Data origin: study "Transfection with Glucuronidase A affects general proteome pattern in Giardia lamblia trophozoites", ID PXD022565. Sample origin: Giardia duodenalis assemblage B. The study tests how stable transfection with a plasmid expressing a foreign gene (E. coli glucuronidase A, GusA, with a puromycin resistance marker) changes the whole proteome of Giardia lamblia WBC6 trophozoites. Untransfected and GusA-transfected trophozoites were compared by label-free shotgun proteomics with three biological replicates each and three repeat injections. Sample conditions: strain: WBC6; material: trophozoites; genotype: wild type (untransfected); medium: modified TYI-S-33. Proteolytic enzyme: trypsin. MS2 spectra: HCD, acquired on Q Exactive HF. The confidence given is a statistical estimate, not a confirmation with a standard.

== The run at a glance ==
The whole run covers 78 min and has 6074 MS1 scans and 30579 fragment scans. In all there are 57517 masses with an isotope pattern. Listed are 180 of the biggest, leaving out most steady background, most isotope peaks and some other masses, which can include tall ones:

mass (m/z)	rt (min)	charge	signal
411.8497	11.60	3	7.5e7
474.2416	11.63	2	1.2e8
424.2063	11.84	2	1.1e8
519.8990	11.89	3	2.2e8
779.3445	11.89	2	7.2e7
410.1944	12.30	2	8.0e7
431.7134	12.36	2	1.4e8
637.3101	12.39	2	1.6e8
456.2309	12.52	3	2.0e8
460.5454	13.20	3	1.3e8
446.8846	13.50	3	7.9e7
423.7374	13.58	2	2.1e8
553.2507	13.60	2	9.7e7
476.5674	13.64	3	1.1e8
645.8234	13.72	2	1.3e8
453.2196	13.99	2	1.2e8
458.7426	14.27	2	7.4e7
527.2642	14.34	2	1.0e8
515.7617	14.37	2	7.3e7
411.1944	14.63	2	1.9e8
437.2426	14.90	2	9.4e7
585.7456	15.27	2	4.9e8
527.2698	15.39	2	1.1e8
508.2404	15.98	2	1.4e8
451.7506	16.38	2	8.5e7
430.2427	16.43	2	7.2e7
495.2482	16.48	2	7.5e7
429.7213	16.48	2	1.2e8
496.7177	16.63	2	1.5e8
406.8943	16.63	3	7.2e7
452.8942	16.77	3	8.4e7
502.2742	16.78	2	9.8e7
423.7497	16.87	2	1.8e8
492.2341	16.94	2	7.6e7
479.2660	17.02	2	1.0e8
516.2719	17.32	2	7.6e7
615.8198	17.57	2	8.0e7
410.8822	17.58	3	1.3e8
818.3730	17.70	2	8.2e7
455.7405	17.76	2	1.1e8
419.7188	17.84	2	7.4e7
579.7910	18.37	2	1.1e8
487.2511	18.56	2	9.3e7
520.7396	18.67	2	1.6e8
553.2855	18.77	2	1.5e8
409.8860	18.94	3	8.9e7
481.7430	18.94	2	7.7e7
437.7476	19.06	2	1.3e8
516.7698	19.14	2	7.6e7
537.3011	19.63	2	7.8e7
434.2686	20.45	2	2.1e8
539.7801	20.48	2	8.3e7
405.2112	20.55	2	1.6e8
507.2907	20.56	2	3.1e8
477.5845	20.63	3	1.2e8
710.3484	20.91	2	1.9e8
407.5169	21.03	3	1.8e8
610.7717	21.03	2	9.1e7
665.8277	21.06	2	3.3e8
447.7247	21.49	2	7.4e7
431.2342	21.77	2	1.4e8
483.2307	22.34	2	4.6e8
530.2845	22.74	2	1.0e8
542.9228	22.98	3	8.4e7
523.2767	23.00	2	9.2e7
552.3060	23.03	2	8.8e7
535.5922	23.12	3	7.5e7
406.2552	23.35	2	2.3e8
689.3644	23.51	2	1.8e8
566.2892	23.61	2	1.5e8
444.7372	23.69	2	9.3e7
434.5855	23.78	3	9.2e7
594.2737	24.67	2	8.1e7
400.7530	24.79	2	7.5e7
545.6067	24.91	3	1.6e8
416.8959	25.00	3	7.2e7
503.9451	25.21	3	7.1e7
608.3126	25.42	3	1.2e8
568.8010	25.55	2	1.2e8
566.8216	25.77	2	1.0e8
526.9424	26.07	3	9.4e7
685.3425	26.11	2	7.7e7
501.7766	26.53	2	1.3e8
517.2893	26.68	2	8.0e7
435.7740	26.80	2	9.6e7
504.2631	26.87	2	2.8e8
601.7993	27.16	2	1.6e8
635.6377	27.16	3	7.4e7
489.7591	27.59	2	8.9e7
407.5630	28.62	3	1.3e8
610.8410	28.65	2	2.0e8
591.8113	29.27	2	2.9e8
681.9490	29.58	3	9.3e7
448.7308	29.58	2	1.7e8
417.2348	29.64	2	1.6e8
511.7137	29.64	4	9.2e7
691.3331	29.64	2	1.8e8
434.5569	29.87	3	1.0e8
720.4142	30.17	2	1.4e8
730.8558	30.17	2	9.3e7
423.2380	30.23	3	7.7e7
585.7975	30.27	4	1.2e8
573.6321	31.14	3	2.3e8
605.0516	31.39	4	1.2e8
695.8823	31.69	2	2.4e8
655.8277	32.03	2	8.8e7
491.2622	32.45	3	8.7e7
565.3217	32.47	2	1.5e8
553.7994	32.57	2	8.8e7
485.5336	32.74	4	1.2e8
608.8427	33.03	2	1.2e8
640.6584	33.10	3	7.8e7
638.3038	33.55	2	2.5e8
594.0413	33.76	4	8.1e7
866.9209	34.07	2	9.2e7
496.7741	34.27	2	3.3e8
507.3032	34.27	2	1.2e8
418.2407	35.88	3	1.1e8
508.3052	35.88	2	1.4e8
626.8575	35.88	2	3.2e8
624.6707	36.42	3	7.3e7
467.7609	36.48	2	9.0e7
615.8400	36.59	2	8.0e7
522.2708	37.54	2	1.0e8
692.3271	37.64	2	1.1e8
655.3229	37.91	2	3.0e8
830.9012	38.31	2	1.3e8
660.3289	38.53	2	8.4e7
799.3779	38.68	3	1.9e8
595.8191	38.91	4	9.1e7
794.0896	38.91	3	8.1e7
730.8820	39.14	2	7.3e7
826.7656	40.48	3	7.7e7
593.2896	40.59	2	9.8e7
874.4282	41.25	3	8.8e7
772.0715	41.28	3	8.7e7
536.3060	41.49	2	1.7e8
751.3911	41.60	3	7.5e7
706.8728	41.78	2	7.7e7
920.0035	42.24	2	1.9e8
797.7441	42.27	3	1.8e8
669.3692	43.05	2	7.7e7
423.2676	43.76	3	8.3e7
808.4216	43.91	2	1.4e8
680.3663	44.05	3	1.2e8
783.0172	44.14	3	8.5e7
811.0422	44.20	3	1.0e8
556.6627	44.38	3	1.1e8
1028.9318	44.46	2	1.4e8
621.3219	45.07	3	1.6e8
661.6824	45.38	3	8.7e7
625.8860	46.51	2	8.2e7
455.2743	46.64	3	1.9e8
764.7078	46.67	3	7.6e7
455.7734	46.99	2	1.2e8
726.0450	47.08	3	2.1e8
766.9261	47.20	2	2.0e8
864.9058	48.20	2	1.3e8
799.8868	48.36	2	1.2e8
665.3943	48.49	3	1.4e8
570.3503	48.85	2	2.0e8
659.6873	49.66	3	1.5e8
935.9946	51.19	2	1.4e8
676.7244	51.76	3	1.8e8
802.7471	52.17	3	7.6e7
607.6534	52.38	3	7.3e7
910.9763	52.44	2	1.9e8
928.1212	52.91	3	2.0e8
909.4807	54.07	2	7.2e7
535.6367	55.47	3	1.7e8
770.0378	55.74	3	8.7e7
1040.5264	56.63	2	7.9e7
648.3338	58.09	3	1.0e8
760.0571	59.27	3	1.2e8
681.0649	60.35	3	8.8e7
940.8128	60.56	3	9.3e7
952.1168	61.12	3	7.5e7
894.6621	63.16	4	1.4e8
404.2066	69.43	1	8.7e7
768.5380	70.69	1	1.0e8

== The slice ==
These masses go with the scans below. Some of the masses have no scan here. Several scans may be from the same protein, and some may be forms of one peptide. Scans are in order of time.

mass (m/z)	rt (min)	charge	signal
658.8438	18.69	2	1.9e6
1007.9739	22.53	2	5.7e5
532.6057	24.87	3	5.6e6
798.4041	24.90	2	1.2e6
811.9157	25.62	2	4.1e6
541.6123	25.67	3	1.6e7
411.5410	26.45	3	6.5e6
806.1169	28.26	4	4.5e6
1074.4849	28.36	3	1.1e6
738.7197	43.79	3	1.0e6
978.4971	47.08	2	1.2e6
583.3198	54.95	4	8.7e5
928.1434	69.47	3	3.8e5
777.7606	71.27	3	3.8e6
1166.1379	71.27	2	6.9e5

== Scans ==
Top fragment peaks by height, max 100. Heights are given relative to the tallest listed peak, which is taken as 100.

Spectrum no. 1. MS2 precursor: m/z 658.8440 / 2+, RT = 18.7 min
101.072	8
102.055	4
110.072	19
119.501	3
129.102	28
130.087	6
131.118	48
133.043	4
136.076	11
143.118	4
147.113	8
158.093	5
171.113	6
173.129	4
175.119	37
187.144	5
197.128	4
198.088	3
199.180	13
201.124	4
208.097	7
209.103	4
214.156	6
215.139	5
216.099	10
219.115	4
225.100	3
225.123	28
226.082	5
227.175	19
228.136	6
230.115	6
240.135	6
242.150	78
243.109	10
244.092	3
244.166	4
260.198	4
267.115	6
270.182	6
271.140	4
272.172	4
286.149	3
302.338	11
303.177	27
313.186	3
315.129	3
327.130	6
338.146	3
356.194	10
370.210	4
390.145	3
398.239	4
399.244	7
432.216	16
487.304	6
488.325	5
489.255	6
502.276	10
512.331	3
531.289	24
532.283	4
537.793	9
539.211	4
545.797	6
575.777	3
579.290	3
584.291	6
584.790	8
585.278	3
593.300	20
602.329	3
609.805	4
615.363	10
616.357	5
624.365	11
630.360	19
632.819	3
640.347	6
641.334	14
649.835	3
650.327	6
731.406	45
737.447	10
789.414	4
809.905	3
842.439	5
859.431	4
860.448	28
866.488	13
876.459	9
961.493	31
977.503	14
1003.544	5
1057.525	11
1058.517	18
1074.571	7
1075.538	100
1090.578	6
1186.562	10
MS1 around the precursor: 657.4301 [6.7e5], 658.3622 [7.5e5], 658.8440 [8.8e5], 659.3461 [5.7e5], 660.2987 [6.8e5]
Identified fragments: y1 +R = 175.119; y2 +Q = 303.177; y3 +E = 432.216; y4 +V = 531.289; y5 +V = 630.360; y6 +T = 731.406; y7 +E = 860.448; y8 +T = 961.493; y9 +N = 1075.538; b2 +IQ = 242.150; b3 +N = 356.194; y1-NH3 = 158.093; y2-NH3 = 286.149; y7-H2O = 842.439; y9-H2O = 1057.525; y9-NH3 = 1058.517; y10-NH3 = 1186.562; y10-H2O(2+) = 593.300; b2-NH3 = 225.123; a2 = 214.156; precursor-H2O(2+) = 649.835; precursor-NH3(2+) = 650.327; internal-TV-CO = 173.129; internal-NT-H2O = 198.088; internal-TV = 201.124; internal-NT = 216.099; internal-QN = 243.109; Q immonium = 101.072; E immonium = 102.055
Candidates, best first:
1) IQNTETVVEQR | near certain

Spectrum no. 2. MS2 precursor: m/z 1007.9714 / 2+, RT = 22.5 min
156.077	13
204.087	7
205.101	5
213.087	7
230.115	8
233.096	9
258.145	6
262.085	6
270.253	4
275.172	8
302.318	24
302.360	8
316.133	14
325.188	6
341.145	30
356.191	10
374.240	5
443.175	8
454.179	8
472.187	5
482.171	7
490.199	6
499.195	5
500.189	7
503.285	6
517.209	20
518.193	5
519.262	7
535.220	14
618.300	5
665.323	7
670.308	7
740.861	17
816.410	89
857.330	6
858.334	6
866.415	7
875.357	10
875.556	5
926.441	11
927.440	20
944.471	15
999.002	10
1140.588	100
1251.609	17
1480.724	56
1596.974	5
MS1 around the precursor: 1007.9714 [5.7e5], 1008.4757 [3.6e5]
Identified fragments: y2 +QK = 275.172; y3 +V = 374.240; y4 +E = 503.285; y7 +PTD = 816.410; y8 +Q = 944.471; y10 +PV = 1140.588; y13 +PDQ = 1480.724; y13(2+) = 740.861; b2 +MT = 233.096; b5 +TSN = 535.220; b8 +PDQ = 875.357; y2-NH3 = 258.145; y8-NH3 = 927.440; y11-NH3 = 1251.609; b3-H2O = 316.133; b5-H2O = 517.209; b5-NH3 = 518.193; b8-NH3 = 858.334; a2 = 205.101; internal-PD = 213.087; internal-QPV = 325.188; internal-PDQ = 341.145; internal-PTDE = 443.175; internal-PDQPVQ = 665.323; internal-PTDEVQ = 670.308
Candidates, best first:
1) MTTSNPDQPVQPTDEVQK | near certain

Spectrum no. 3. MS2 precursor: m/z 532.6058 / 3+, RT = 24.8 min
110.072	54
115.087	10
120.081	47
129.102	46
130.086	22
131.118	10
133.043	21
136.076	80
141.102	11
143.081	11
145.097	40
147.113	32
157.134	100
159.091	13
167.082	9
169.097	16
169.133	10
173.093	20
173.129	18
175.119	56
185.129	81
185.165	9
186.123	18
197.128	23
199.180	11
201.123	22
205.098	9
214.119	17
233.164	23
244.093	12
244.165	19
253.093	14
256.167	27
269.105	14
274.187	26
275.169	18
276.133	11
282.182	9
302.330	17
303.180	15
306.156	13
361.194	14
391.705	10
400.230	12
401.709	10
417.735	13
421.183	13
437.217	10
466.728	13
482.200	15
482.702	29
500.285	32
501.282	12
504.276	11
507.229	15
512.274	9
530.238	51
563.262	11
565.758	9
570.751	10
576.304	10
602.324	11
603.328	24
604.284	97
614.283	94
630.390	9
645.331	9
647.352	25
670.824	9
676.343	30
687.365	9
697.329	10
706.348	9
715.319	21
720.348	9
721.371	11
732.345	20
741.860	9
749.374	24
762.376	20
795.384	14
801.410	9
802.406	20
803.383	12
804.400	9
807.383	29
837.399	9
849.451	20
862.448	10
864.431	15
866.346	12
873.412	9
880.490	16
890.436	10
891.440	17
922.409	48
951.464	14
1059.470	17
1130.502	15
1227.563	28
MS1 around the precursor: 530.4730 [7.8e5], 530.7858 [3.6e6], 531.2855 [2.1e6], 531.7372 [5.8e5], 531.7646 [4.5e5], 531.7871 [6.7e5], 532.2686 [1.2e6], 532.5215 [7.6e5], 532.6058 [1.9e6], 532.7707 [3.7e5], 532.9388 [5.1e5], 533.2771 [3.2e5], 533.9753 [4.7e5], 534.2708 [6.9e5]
Identified fragments: y1 +R = 175.119; y4 +LSE = 504.276; y6 +SE = 720.348; y7 +S = 807.383; y8 +D = 922.409; y9 +H = 1059.470; y9(2+) = 530.238; y10 +A = 1130.502; y10(2+) = 565.758; y11 +P = 1227.563; y11(2+) = 614.283; y12(2+) +L = 670.824; y13(2+) +A = 706.348; y14(2+) +A = 741.860; b2 +IA = 185.129; b3 +A = 256.167; a2 = 157.134; internal-ALP = 282.182; internal-PAH = 306.156; internal-PAHD = 421.183; H immonium = 110.072
Candidates, best first:
1) IAALPAHDSSELSER | near certain
Looks chimeric with: TAQDFPEVR (2+, m/z 531.76): b2 = 173.093; y2 = 274.187; y4 = 500.285; y5 = 647.352; y6 = 762.376; y7 = 890.436

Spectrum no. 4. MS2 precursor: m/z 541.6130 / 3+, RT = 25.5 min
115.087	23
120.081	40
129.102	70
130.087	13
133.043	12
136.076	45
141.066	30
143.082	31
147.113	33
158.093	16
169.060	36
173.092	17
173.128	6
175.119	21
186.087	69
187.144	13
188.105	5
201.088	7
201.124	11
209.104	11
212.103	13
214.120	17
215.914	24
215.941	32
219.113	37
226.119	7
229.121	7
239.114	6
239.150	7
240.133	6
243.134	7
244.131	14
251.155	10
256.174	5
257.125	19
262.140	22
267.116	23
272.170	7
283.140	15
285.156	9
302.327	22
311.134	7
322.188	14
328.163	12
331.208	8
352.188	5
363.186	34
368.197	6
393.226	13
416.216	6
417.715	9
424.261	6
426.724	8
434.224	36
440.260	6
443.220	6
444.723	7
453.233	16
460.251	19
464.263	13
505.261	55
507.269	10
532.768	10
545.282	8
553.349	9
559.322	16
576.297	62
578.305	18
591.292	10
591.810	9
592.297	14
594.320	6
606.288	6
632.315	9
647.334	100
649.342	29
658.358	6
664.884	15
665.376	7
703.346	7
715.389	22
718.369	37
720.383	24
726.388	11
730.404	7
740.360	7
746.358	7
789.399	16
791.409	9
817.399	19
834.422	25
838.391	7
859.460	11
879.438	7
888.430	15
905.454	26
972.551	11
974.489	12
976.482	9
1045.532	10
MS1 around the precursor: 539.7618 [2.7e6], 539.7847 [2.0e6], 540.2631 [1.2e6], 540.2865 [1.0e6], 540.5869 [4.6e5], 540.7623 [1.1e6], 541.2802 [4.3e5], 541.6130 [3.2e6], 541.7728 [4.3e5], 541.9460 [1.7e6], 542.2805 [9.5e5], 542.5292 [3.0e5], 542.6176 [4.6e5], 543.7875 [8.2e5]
Identified fragments: y1 +K = 147.113; y2 +D = 262.140; y3 +T = 363.186; y4 +A = 434.224; y5 +A = 505.261; y6 +A = 576.297; y7 +A = 647.334; y8 +A = 718.369; y9 +A = 789.399; y11 +AN = 974.489; y12 +A = 1045.532; b2 +AN = 186.087; b3 +A = 257.125; b4 +A = 328.163; b6 +LH = 578.305; b7 +A = 649.342; b8 +A = 720.383; b9 +N = 834.422; b9(2+) = 417.715; b10 +A = 905.454; b10(2+) = 453.233; b11 +A = 976.482; y1-H2O = 129.102; y1-NH3 = 130.087; y2-H2O = 244.131; y3-H2O(2+) = 173.092; y4-H2O = 416.216; y4-NH3(2+) = 209.104; y10-H2O(2+) = 443.220; b2-NH3 = 169.060; b3-H2O = 239.114; b4-NH3 = 311.134; b7-NH3 = 632.315; b8-NH3 = 703.346; b9-NH3 = 817.399; b10-NH3 = 888.430; b10-NH3(2+) = 444.723; a2 = 158.093; internal-AA-CO = 115.087; internal-AA = 143.082; internal-AAA = 214.120; internal-AAAA = 285.156; internal-ALH = 322.188; internal-AALH = 393.226
Candidates, best first:
1) ANAALHAANAAAAAATDK | near certain

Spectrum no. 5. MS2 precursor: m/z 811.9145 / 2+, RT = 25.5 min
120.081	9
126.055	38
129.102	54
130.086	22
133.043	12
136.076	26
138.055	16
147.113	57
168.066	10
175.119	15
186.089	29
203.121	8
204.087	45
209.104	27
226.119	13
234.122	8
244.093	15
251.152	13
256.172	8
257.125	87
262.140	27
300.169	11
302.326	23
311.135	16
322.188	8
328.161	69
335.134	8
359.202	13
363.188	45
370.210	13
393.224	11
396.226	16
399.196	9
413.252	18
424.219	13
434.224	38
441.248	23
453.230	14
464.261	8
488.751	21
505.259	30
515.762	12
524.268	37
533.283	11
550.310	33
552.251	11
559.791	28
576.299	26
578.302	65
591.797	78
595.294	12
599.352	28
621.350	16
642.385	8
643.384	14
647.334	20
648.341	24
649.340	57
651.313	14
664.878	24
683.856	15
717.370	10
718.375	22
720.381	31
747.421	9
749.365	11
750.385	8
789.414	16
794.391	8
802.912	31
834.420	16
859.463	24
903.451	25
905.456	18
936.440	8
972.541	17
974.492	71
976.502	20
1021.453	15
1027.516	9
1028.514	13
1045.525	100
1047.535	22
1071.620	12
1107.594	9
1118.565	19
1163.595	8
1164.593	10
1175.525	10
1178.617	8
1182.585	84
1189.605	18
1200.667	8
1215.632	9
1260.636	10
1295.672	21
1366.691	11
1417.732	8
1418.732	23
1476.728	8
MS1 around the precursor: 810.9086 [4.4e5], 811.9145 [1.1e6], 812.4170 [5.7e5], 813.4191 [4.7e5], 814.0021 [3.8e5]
Same neutral mass as scan 4, at another charge and at about the same time. The peaks in common include scan 4's y4, y5, y6, y7, y8, y9, y11 and y12.
Identified fragments: y1 +K = 147.113; y2 +D = 262.140; y3 +T = 363.188; y4 +A = 434.224; y5 +A = 505.259; y6 +A = 576.299; y7 +A = 647.334; y8 +A = 718.375; y9 +A = 789.414; y10 +N = 903.451; y11 +A = 974.492; y12 +A = 1045.525; y13 +H = 1182.585; y13(2+) = 591.797; y14 +L = 1295.672; y14(2+) = 648.341; y15 +A = 1366.691; y15(2+) = 683.856; b2 +AN = 186.089; b3 +A = 257.125; b4 +A = 328.161; b5 +L = 441.248; b6 +H = 578.302; b7 +A = 649.340; b8 +A = 720.381; b9 +N = 834.420; b10 +A = 905.456; b10(2+) = 453.230; b11 +A = 976.502; b11(2+) = 488.751; b12 +A = 1047.535; b12(2+) = 524.268; b13 +A = 1118.565; b13(2+) = 559.791; b14 +A = 1189.605; b15 +A = 1260.636; b17 +TD = 1476.728; y1-H2O = 129.102; y1-NH3 = 130.086; y12-H2O = 1027.516; y12-NH3 = 1028.514; y13-H2O = 1164.593; b4-NH3 = 311.135; b5-NH3 = 424.219; b12-NH3(2+) = 515.762; a5 = 413.252; a6 = 550.310; a7 = 621.350; precursor-H2O(2+) = 802.912; internal-HA = 209.104; internal-LH = 251.152; internal-ALH = 322.188; internal-NAAL = 370.210; internal-AALH = 393.224
Candidates, best first:
1) ANAALHAANAAAAAATDK | near certain

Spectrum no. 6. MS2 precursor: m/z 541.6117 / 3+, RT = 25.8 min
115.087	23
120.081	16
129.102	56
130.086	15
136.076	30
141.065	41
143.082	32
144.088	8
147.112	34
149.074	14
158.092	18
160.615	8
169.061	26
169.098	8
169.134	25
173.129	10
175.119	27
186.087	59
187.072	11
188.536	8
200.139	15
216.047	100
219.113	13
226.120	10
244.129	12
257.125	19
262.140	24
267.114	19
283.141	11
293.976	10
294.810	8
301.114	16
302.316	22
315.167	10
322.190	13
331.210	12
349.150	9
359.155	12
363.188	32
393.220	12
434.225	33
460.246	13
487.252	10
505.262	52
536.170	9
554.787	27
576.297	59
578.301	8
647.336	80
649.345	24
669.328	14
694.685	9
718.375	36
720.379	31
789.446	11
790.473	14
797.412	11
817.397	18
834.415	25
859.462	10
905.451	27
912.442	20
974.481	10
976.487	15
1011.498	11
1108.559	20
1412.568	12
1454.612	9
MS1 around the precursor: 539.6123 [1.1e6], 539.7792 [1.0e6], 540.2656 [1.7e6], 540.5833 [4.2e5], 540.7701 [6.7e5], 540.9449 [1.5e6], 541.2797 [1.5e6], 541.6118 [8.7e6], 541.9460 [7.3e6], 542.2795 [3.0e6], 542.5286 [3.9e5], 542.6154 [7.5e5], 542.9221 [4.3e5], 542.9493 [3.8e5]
The same neutral mass as scan 5, at another charge and at about the same time. Shared peaks include scan 5's y2, y3, y4, y5, y6, y7, y8 and y11.
Identified fragments: y1 +K = 147.112; y2 +D = 262.140; y3 +T = 363.188; y4 +A = 434.225; y5 +A = 505.262; y6 +A = 576.297; y7 +A = 647.336; y8 +A = 718.375; y11 +ANA = 974.481; b2 +AN = 186.087; b3 +A = 257.125; b6 +ALH = 578.301; b7 +A = 649.345; b8 +A = 720.379; b9 +N = 834.415; b10 +A = 905.451; b11 +A = 976.487; y1-H2O = 129.102; y1-NH3 = 130.086; y2-H2O = 244.129; y5-H2O = 487.252; y7-H2O(2+) = 315.167; b2-NH3 = 169.061; b9-NH3 = 817.397; a2 = 158.092; internal-AA-CO = 115.087; internal-AA = 143.082; internal-AATD = 359.155
Candidates, best first:
1) ANAALHAANAAAAAATDK | near certain

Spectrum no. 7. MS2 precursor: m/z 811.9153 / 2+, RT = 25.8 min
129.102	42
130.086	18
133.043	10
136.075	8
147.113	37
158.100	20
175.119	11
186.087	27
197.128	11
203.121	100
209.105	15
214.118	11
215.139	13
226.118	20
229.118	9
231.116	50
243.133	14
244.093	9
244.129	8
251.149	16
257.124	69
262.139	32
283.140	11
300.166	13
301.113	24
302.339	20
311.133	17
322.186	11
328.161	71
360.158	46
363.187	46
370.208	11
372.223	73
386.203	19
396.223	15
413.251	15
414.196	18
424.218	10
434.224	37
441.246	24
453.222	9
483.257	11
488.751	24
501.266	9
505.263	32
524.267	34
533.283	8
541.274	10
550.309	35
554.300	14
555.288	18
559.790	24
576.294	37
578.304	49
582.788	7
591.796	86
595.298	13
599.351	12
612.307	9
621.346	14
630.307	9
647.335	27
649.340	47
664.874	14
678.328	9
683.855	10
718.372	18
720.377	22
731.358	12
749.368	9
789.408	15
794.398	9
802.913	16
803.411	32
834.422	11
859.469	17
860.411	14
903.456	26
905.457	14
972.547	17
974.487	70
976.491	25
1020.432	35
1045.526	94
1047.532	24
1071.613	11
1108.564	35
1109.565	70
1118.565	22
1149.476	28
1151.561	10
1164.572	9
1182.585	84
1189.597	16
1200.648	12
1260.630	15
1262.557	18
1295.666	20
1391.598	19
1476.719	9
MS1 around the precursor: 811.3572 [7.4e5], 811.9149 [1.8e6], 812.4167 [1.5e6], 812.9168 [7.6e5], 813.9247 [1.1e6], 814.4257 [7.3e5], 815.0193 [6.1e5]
Same neutral mass as scan 4, in a different charge state and at about the same time. Shared peaks include that scan's y4, y5, y6, y7, y8, y9, y11 and y12.
Identified fragments: y1 +K = 147.113; y2 +D = 262.139; y3 +T = 363.187; y4 +A = 434.224; y5 +A = 505.263; y6 +A = 576.294; y7 +A = 647.335; y8 +A = 718.372; y9 +A = 789.408; y10 +N = 903.456; y11 +A = 974.487; y12 +A = 1045.526; y13 +H = 1182.585; y13(2+) = 591.796; y14 +L = 1295.666; y15(2+) +A = 683.855; b2 +AN = 186.087; b3 +A = 257.124; b4 +A = 328.161; b5 +L = 441.246; b6 +H = 578.304; b7 +A = 649.340; b8 +A = 720.377; b9 +N = 834.422; b10 +A = 905.457; b11 +A = 976.491; b11(2+) = 488.751; b12 +A = 1047.532; b12(2+) = 524.267; b13 +A = 1118.565; b13(2+) = 559.790; b14 +A = 1189.597; b15 +A = 1260.630; b17 +TD = 1476.719; y1-H2O = 129.102; y1-NH3 = 130.086; y2-H2O = 244.129; y7-NH3 = 630.307; y9-H2O(2+) = 386.203; y13-H2O = 1164.572; y13-H2O(2+) = 582.788; b4-NH3 = 311.133; b5-NH3 = 424.218; a4 = 300.166; a5 = 413.251; a6 = 550.309; a7 = 621.346; precursor-H2O(2+) = 802.913; internal-HA = 209.105; internal-AAA = 214.118; internal-LH = 251.149; internal-ALH = 322.186; internal-NAAL = 370.208
Candidates, best first:
1) ANAALHAANAAAAAATDK | near certain

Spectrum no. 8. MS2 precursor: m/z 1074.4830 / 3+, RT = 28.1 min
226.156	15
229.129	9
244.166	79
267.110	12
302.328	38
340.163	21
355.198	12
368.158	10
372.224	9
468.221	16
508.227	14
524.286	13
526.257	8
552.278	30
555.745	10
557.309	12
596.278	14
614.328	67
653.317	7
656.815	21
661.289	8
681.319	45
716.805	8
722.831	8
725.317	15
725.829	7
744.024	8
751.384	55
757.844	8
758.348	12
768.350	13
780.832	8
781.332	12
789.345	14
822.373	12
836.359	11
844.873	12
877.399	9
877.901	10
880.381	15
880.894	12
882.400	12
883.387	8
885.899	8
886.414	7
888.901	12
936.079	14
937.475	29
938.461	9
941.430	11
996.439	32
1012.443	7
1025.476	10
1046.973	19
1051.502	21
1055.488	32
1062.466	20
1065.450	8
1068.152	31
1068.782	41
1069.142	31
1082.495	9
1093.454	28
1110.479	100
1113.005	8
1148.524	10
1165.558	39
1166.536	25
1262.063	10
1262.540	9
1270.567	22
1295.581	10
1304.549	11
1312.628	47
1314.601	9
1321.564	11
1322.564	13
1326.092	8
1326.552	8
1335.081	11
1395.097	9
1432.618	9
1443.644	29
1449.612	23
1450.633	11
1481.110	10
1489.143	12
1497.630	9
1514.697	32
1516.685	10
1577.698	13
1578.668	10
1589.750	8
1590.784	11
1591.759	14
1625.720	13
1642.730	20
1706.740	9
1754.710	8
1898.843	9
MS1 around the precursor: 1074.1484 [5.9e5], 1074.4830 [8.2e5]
Identified fragments: y2 +PK = 244.166; y3 +Q = 372.224; y5 +GQ = 557.309; y6 +G = 614.328; y7 +H = 751.384; y8 +W = 937.475; y9 +N = 1051.502; y9(2+) = 526.257; y10 +N = 1165.558; y11 +F = 1312.628; y11(2+) = 656.815; y12 +M = 1443.644; y13 +A = 1514.697; y13(2+) = 757.844; y14 +Q = 1642.730; y15(2+) +Q = 885.899; y16 +Q = 1898.843; y18(2+) +PN = 1055.488; b22(2+) = 1304.549; y2-H2O = 226.156; y3-NH3 = 355.198; y10-NH3 = 1148.524; y11-NH3 = 1295.581; y14-NH3 = 1625.720; y15-NH3(2+) = 877.399; y16-NH3(2+) = 941.430; y18-NH3(2+) = 1046.973; y23-NH3(2+) = 1326.092; b14-H2O(2+) = 781.332; b16-H2O(2+) = 880.894; b26-NH3(2+) = 1481.110; precursor-NH3(3+) = 1068.782; internal-PNQ = 340.163; internal-PNQQ = 468.221; internal-PNQQQ = 596.278; y13(2+) isotope = 758.348; y15-NH3(2+) isotope = 877.901
Candidates, best first:
1) ALTDH(+15.99)ESNNNPNQQQAMFNNWHGGQQPK | near certain

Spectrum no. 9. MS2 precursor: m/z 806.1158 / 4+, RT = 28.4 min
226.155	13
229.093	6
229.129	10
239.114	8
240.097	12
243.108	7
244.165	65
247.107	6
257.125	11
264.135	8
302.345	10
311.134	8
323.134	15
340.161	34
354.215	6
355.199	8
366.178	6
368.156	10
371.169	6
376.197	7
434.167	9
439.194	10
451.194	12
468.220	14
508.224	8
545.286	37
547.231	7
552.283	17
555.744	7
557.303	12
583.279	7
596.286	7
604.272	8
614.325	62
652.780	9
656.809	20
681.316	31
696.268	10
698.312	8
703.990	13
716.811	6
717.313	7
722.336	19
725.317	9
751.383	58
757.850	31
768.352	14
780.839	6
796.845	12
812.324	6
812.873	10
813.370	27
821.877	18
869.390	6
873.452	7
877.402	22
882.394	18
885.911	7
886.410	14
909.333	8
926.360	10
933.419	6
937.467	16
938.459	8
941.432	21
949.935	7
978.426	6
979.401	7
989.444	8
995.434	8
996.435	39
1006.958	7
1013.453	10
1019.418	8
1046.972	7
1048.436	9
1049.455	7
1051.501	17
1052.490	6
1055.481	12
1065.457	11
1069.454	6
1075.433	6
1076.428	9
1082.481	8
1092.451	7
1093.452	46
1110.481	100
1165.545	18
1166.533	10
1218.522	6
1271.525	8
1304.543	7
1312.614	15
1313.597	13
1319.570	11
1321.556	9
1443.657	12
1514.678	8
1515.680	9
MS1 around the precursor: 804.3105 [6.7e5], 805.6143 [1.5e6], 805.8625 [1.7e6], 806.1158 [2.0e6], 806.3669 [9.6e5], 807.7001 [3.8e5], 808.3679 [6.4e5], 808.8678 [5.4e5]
The same neutral mass as scan 8, in a different charge state and at about the same time. Shared peaks include scan 8's y10, y11, y11(2+), y12, y13, y13(2+), y15(2+) and y18(2+).
Identified fragments: y2 +PK = 244.165; y5 +GQQ = 557.303; y6 +G = 614.325; y7 +H = 751.383; y7(2+) = 376.197; y8 +W = 937.467; y9 +N = 1051.501; y10 +N = 1165.545; y10(2+) = 583.279; y11 +F = 1312.614; y11(2+) = 656.809; y12 +M = 1443.657; y12(2+) = 722.336; y13 +A = 1514.678; y13(2+) = 757.850; y14(2+) +Q = 821.877; y15(2+) +Q = 885.911; y16(2+) +Q = 949.935; y17(2+) +N = 1006.958; y18(2+) +P = 1055.481; y18(3+) = 703.990; b22(2+) = 1304.543; y2-H2O = 226.155; y3-H2O = 354.215; y3-NH3 = 355.199; y14-NH3(2+) = 813.370; y15-NH3(2+) = 877.402; y16-NH3(2+) = 941.432; y18-NH3(2+) = 1046.972; b13-H2O(2+) = 717.313; internal-GGQ = 243.108; internal-PNQ = 340.161; internal-NQQ = 371.169; internal-PNQQ = 468.220; y15(2+) isotope = 886.410; y13 isotope = 1515.680
Candidates, best first:
1) ALTDH(+15.99)ESNNNPNQQQAMFNNWHGGQQPK | likely
2) ALTDHESNNNP(+15.99)NQQQAMFNNWHGGQQPK | long shot
Localization is not certain.

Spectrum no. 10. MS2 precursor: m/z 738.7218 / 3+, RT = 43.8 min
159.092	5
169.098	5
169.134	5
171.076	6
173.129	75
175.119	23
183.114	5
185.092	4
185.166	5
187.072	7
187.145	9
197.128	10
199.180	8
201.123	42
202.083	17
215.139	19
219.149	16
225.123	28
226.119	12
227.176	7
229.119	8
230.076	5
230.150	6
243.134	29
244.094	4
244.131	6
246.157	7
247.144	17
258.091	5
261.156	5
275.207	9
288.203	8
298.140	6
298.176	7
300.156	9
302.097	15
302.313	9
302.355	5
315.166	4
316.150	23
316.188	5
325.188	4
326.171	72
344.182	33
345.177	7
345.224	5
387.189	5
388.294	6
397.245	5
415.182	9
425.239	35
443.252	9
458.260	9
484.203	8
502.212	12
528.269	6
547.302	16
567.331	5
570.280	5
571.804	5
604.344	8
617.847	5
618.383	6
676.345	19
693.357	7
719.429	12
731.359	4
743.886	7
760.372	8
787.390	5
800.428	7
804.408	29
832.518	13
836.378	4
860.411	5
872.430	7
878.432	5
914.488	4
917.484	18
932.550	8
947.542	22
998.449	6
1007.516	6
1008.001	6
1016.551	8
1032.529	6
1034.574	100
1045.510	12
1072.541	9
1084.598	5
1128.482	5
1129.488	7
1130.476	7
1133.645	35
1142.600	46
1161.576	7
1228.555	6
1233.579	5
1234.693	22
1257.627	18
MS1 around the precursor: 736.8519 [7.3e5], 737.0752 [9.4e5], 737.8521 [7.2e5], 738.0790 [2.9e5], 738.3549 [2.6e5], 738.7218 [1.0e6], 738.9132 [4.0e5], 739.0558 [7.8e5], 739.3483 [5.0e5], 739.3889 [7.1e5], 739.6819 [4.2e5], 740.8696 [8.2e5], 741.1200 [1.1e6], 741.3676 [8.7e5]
Identified fragments: y1 +R = 175.119; y2 +A = 246.157; y3 +V = 345.224; y5 +AM = 547.302; y6 +E = 676.345; y7 +Q = 804.408; y8 +L = 917.484; y10 +PQ = 1142.600; y10(2+) = 571.804; y11 +D = 1257.627; y12(2+) +K = 693.357; y13(2+) +T = 743.886; y14(2+) +L = 800.428; y16(2+) +DI = 914.488; y18(2+) +DA = 1007.516; b2 +SL = 201.123; b3 +D = 316.150; b4 +A = 387.189; b5 +D = 502.212; b10 = 1072.541; b2-H2O = 183.114; b3-H2O = 298.140; b5-H2O = 484.203; b10-NH3(2+) = 528.269; a2 = 173.129; internal-LDA = 300.156; internal-DAD = 302.097; internal-TKD = 345.177; internal-LDAD = 415.182; internal-DILT = 443.252; internal-LTKD = 458.260
Candidates, best first:
1) SLDADILTKDPQLQEAMVAR | near certain

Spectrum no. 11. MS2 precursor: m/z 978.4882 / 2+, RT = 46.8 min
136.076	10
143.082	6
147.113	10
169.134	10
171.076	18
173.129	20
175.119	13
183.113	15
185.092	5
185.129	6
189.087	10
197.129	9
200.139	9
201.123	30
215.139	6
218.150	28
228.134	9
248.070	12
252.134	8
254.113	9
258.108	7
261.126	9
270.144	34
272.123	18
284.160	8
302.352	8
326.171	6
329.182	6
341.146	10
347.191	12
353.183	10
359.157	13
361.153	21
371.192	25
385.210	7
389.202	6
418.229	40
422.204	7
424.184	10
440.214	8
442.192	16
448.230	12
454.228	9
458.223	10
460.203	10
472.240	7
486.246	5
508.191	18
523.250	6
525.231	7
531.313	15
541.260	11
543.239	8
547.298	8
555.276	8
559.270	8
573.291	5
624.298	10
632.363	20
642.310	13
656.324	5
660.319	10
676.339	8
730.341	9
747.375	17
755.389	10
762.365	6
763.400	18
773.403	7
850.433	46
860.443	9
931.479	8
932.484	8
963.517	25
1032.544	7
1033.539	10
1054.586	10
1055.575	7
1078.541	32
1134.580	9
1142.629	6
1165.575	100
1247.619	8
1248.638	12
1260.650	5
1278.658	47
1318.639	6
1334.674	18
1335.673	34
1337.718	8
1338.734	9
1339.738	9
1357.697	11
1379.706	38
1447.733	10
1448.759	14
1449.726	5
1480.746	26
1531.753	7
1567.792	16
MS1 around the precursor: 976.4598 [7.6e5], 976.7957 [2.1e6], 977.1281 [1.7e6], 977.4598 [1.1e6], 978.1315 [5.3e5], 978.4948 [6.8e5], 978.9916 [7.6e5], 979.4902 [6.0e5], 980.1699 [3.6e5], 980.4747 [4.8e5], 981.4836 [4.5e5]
Identified fragments: y1 +K = 147.113; y2 +A = 218.150; y3 +E = 347.191; y4 +A = 418.229; y5 +I = 531.313; y6 +T = 632.363; y7 +M = 763.400; y8 +S = 850.433; y9 +I = 963.517; y10 +D = 1078.541; y11 +S = 1165.575; y12 +L = 1278.658; y13 +T = 1379.706; y14 +T = 1480.746; y15 +S = 1567.792; b2 +VT = 201.123; b4 +ST = 389.202; y2-H2O = 200.139; y3-H2O = 329.182; y12-H2O = 1260.650; b2-H2O = 183.113; b3-H2O = 270.144; b4-H2O = 371.192; b5-H2O = 458.223; b6-H2O = 559.270; b7-H2O = 660.319; b8-H2O = 773.403; a2 = 173.129; internal-TS-H2O = 171.076; internal-IA = 185.129; internal-TS = 189.087; internal-TL-H2O = 197.129; internal-TL = 215.139; internal-AEA-H2O = 254.113; internal-AEA = 272.123; internal-IAEA = 385.210
Candidates, best first:
1) VTSTSTTLSDISMTIAEAK | very likely

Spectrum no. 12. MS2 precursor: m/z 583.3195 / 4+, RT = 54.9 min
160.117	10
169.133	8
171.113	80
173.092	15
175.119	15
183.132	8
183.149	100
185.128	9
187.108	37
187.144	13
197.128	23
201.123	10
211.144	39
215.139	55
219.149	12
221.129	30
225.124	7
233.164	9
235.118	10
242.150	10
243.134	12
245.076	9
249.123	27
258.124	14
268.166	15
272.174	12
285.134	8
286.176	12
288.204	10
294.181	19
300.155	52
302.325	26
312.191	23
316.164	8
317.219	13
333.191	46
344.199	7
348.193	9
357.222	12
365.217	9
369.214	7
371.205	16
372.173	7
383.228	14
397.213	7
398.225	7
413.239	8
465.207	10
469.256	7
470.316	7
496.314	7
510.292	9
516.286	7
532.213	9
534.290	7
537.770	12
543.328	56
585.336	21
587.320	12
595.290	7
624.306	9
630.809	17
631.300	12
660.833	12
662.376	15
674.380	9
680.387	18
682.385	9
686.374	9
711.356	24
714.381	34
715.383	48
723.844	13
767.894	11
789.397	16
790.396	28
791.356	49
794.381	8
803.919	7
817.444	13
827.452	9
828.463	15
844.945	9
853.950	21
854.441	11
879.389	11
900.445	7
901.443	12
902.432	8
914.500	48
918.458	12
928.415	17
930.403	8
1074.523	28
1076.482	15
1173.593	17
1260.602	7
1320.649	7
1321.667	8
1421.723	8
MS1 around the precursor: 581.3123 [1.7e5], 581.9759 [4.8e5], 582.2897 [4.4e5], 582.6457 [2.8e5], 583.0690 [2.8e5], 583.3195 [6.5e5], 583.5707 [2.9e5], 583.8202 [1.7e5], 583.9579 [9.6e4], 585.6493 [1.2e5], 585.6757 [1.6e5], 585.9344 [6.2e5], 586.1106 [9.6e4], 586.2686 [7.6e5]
Identified fragments: y2 +WK = 333.191; y4 +PI = 543.328; y5 +H = 680.387; y6 +H = 817.444; y7 +P = 914.500; y8 +C(+57.02) = 1074.523; y8(2+) = 537.770; y9 +V = 1173.593; y10 +F = 1320.649; y10(2+) = 660.833; y11 +T = 1421.723; y11(2+) = 711.356; y12(2+) +L = 767.894; y14(2+) +TA = 853.950; b2 +GI = 171.113; b3 +E = 300.155; b4 +I = 413.239; b5 +P = 510.292; y2-NH3 = 316.164; y14-H2O(2+) = 844.945; internal-ITA-H2O = 268.166; internal-ITA = 286.176; internal-PIT-H2O = 294.181; internal-PIT = 312.191; internal-TFV = 348.193; internal-PITA = 383.228; internal-PITAL = 496.314
Candidates, best first:
1) GIEIPITALTFVC(+57.02)PHHPIWK as its M+1 isotope | near certain

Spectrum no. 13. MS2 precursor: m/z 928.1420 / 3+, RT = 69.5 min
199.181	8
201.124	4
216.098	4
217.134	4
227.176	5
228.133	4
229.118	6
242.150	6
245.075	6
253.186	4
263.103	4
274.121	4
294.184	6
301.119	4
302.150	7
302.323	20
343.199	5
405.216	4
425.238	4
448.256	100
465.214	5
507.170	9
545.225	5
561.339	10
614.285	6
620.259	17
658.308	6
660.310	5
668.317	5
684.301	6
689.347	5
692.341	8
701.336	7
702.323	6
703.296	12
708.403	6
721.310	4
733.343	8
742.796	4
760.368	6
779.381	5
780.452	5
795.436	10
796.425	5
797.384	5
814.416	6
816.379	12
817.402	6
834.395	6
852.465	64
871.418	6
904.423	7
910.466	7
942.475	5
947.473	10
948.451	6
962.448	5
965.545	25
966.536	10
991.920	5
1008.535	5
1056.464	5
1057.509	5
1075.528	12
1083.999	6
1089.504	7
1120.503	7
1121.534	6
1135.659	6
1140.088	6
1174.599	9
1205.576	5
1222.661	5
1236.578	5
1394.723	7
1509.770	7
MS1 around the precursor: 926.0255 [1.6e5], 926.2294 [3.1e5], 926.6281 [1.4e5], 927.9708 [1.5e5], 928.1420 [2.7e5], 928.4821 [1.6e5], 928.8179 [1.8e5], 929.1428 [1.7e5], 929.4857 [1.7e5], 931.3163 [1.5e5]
Identified fragments: y2 +FK = 294.184; y4 +PG = 448.256; y5 +L = 561.339; y6 +F = 708.403; y7 +S = 795.436; y8 +G = 852.465; y9 +L = 965.545; y11 +GL = 1135.659; y12 +S = 1222.661; y14 +GD = 1394.723; y15 +D = 1509.770; b2 +ID = 229.118; b5 +FDE = 620.259; b6 +I = 733.343; b7 +T = 834.395; b8 +L = 947.473; b9 +Q = 1075.528; b10 +V = 1174.599; y14-NH3(2+) = 689.347; b7-H2O = 816.379; b9-H2O = 1057.509; a2 = 201.124; internal-LL-CO = 199.181; internal-LL = 227.176; internal-QV = 228.133; internal-LQ = 242.150; internal-DE = 245.075; internal-DF = 263.103; internal-PGF = 302.150; internal-TLQ = 343.199; internal-LGSF = 405.216; internal-DFDE = 507.170
Candidates, best first:
1) IDFDEITLQVVDGDSGLLGSFLPGFK | near certain

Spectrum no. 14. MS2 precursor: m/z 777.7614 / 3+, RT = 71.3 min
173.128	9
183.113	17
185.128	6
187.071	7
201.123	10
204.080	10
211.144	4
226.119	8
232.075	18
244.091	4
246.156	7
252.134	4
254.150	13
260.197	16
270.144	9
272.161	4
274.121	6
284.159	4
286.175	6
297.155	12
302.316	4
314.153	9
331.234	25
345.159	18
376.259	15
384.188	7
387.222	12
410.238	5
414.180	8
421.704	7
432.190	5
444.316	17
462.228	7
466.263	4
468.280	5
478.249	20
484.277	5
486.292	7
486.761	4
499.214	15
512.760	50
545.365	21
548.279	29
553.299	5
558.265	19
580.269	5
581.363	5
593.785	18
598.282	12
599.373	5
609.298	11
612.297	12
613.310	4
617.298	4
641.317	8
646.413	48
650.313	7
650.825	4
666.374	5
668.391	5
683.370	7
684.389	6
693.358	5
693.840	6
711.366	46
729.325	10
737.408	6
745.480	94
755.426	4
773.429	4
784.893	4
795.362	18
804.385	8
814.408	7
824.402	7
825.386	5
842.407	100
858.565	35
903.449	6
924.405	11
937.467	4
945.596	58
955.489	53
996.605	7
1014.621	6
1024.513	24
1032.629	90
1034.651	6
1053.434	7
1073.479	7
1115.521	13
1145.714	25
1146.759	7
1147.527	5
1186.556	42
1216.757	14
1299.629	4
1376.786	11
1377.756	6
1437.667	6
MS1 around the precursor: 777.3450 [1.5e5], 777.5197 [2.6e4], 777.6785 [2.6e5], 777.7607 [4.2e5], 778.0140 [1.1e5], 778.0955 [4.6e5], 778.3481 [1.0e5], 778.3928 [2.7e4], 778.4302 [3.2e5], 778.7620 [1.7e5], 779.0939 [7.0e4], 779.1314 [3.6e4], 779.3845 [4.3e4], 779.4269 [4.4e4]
Identified fragments: y2 +LK = 260.197; y3 +A = 331.234; y4 +L = 444.316; y5 +T = 545.365; y6 +T = 646.413; y7 +V = 745.480; y8 +I = 858.565; y9 +S = 945.596; y10 +S = 1032.629; y11 +L = 1145.714; y12 +A = 1216.757; y13 +C(+57.02) = 1376.786; b2 +LP = 211.144; b4 +QA = 410.238; b6 +SD = 612.297; b7 +V = 711.366; b8 +M = 842.407; b9 +I = 955.489; b10 +C(+57.02) = 1115.521; b11 +A = 1186.556; y10-H2O = 1014.621; b7-H2O = 693.358; b8-H2O = 824.402; b8-NH3 = 825.386; a7 = 683.370; a8 = 814.408; internal-LS-CO = 173.128; internal-LS-H2O = 183.113; internal-AL = 185.128; internal-LS = 201.123; internal-C(+57.02)A-CO = 204.080; internal-PQ = 226.119; internal-C(+57.02)A = 232.075; internal-ALS-H2O = 254.150; internal-ALS = 272.161; internal-IC(+57.02) = 274.121; internal-TLA = 286.175; internal-PQA = 297.155; internal-IC(+57.02)A = 345.159; internal-PQAS = 384.188; internal-SSIV = 387.222; internal-C(+57.02)ALS = 432.190; internal-PQASD = 499.214; internal-PQASDV = 598.282
Candidates, best first:
1) LPQASDVMIC(+57.02)ALSSIVTTLALK | very likely
2) PLQASDVMIC(+57.02)ALSSIVTTLALK | long shot
The order of two neighbouring residues is in doubt.

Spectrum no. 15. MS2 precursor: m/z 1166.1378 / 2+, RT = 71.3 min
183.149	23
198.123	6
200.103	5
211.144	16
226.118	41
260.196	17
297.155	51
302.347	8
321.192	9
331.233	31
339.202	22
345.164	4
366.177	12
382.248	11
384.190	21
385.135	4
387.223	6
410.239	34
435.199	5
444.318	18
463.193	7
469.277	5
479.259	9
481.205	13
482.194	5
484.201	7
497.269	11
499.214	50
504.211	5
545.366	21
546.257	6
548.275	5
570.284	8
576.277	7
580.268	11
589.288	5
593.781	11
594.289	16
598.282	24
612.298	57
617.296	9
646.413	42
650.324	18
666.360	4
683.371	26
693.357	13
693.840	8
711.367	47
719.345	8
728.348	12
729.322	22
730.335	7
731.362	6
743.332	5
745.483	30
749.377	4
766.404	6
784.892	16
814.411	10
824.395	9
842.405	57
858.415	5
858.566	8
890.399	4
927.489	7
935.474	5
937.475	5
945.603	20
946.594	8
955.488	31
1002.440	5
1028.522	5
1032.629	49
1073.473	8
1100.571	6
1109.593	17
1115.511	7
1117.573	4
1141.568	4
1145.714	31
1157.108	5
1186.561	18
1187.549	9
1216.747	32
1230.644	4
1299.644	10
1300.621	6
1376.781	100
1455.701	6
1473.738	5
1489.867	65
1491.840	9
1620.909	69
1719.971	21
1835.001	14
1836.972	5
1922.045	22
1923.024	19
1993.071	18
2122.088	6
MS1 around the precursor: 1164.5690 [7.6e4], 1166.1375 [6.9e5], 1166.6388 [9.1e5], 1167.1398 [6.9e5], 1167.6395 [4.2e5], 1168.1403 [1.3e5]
Same neutral mass as scan 14, at another charge and at about the same time. The peaks in common include that scan's y6, y7, y8, y9, y10, y11, y12 and y13.
Identified fragments: y2 +LK = 260.196; y3 +A = 331.233; y4 +L = 444.318; y5 +T = 545.366; y6 +T = 646.413; y7 +V = 745.483; y8 +I = 858.566; y9 +S = 945.603; y10 +S = 1032.629; y11 +L = 1145.714; y12 +A = 1216.747; y13 +C(+57.02) = 1376.781; y14 +I = 1489.867; y15 +M = 1620.909; y16 +V = 1719.971; y17 +D = 1835.001; y18 +S = 1922.045; y19 +A = 1993.071; y21(2+) +PQ = 1109.593; b2 +LP = 211.144; b3 +Q = 339.202; b4 +A = 410.239; b5 +S = 497.269; b6 +D = 612.298; b7 +V = 711.367; b8 +M = 842.405; b9 +I = 955.488; b10 +C(+57.02) = 1115.511; b11 +A = 1186.561; b12 +L = 1299.644; b3-H2O = 321.192; b5-H2O = 479.259; b6-H2O = 594.289; b7-H2O = 693.357; b8-H2O = 824.395; b9-H2O = 937.475; b14-H2O = 1455.701; a2 = 183.149; a5 = 469.277; a7 = 683.371; a8 = 814.411; internal-PQ-CO = 198.123; internal-QA = 200.103; internal-PQ = 226.118; internal-PQA = 297.155; internal-PQAS = 384.190; internal-SSIV = 387.223; internal-PQASD = 499.214; internal-PQASDV = 598.282
Candidates, best first:
1) LPQASDVMIC(+57.02)ALSSIVTTLALK | near certain

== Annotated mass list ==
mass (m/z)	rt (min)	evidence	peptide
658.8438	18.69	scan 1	IQNTETVVEQR
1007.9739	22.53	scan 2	MTTSNPDQPVQPTDEVQK
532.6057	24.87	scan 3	IAALPAHDSSELSER
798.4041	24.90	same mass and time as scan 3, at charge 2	IAALPAHDSSELSER
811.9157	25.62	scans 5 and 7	ANAALHAANAAAAAATDK
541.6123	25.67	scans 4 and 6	ANAALHAANAAAAAATDK
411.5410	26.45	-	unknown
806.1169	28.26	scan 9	ALTDH(+15.99)ESNNNPNQQQAMFNNWHGGQQPK (site uncertain)
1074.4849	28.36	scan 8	ALTDH(+15.99)ESNNNPNQQQAMFNNWHGGQQPK
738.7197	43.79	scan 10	SLDADILTKDPQLQEAMVAR
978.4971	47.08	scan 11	VTSTSTTLSDISMTIAEAK
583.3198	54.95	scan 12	GIEIPITALTFVC(+57.02)PHHPIWK as its M+1 isotope
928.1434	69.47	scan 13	IDFDEITLQVVDGDSGLLGSFLPGFK
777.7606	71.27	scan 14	LPQASDVMIC(+57.02)ALSSIVTTLALK
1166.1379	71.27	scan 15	LPQASDVMIC(+57.02)ALSSIVTTLALK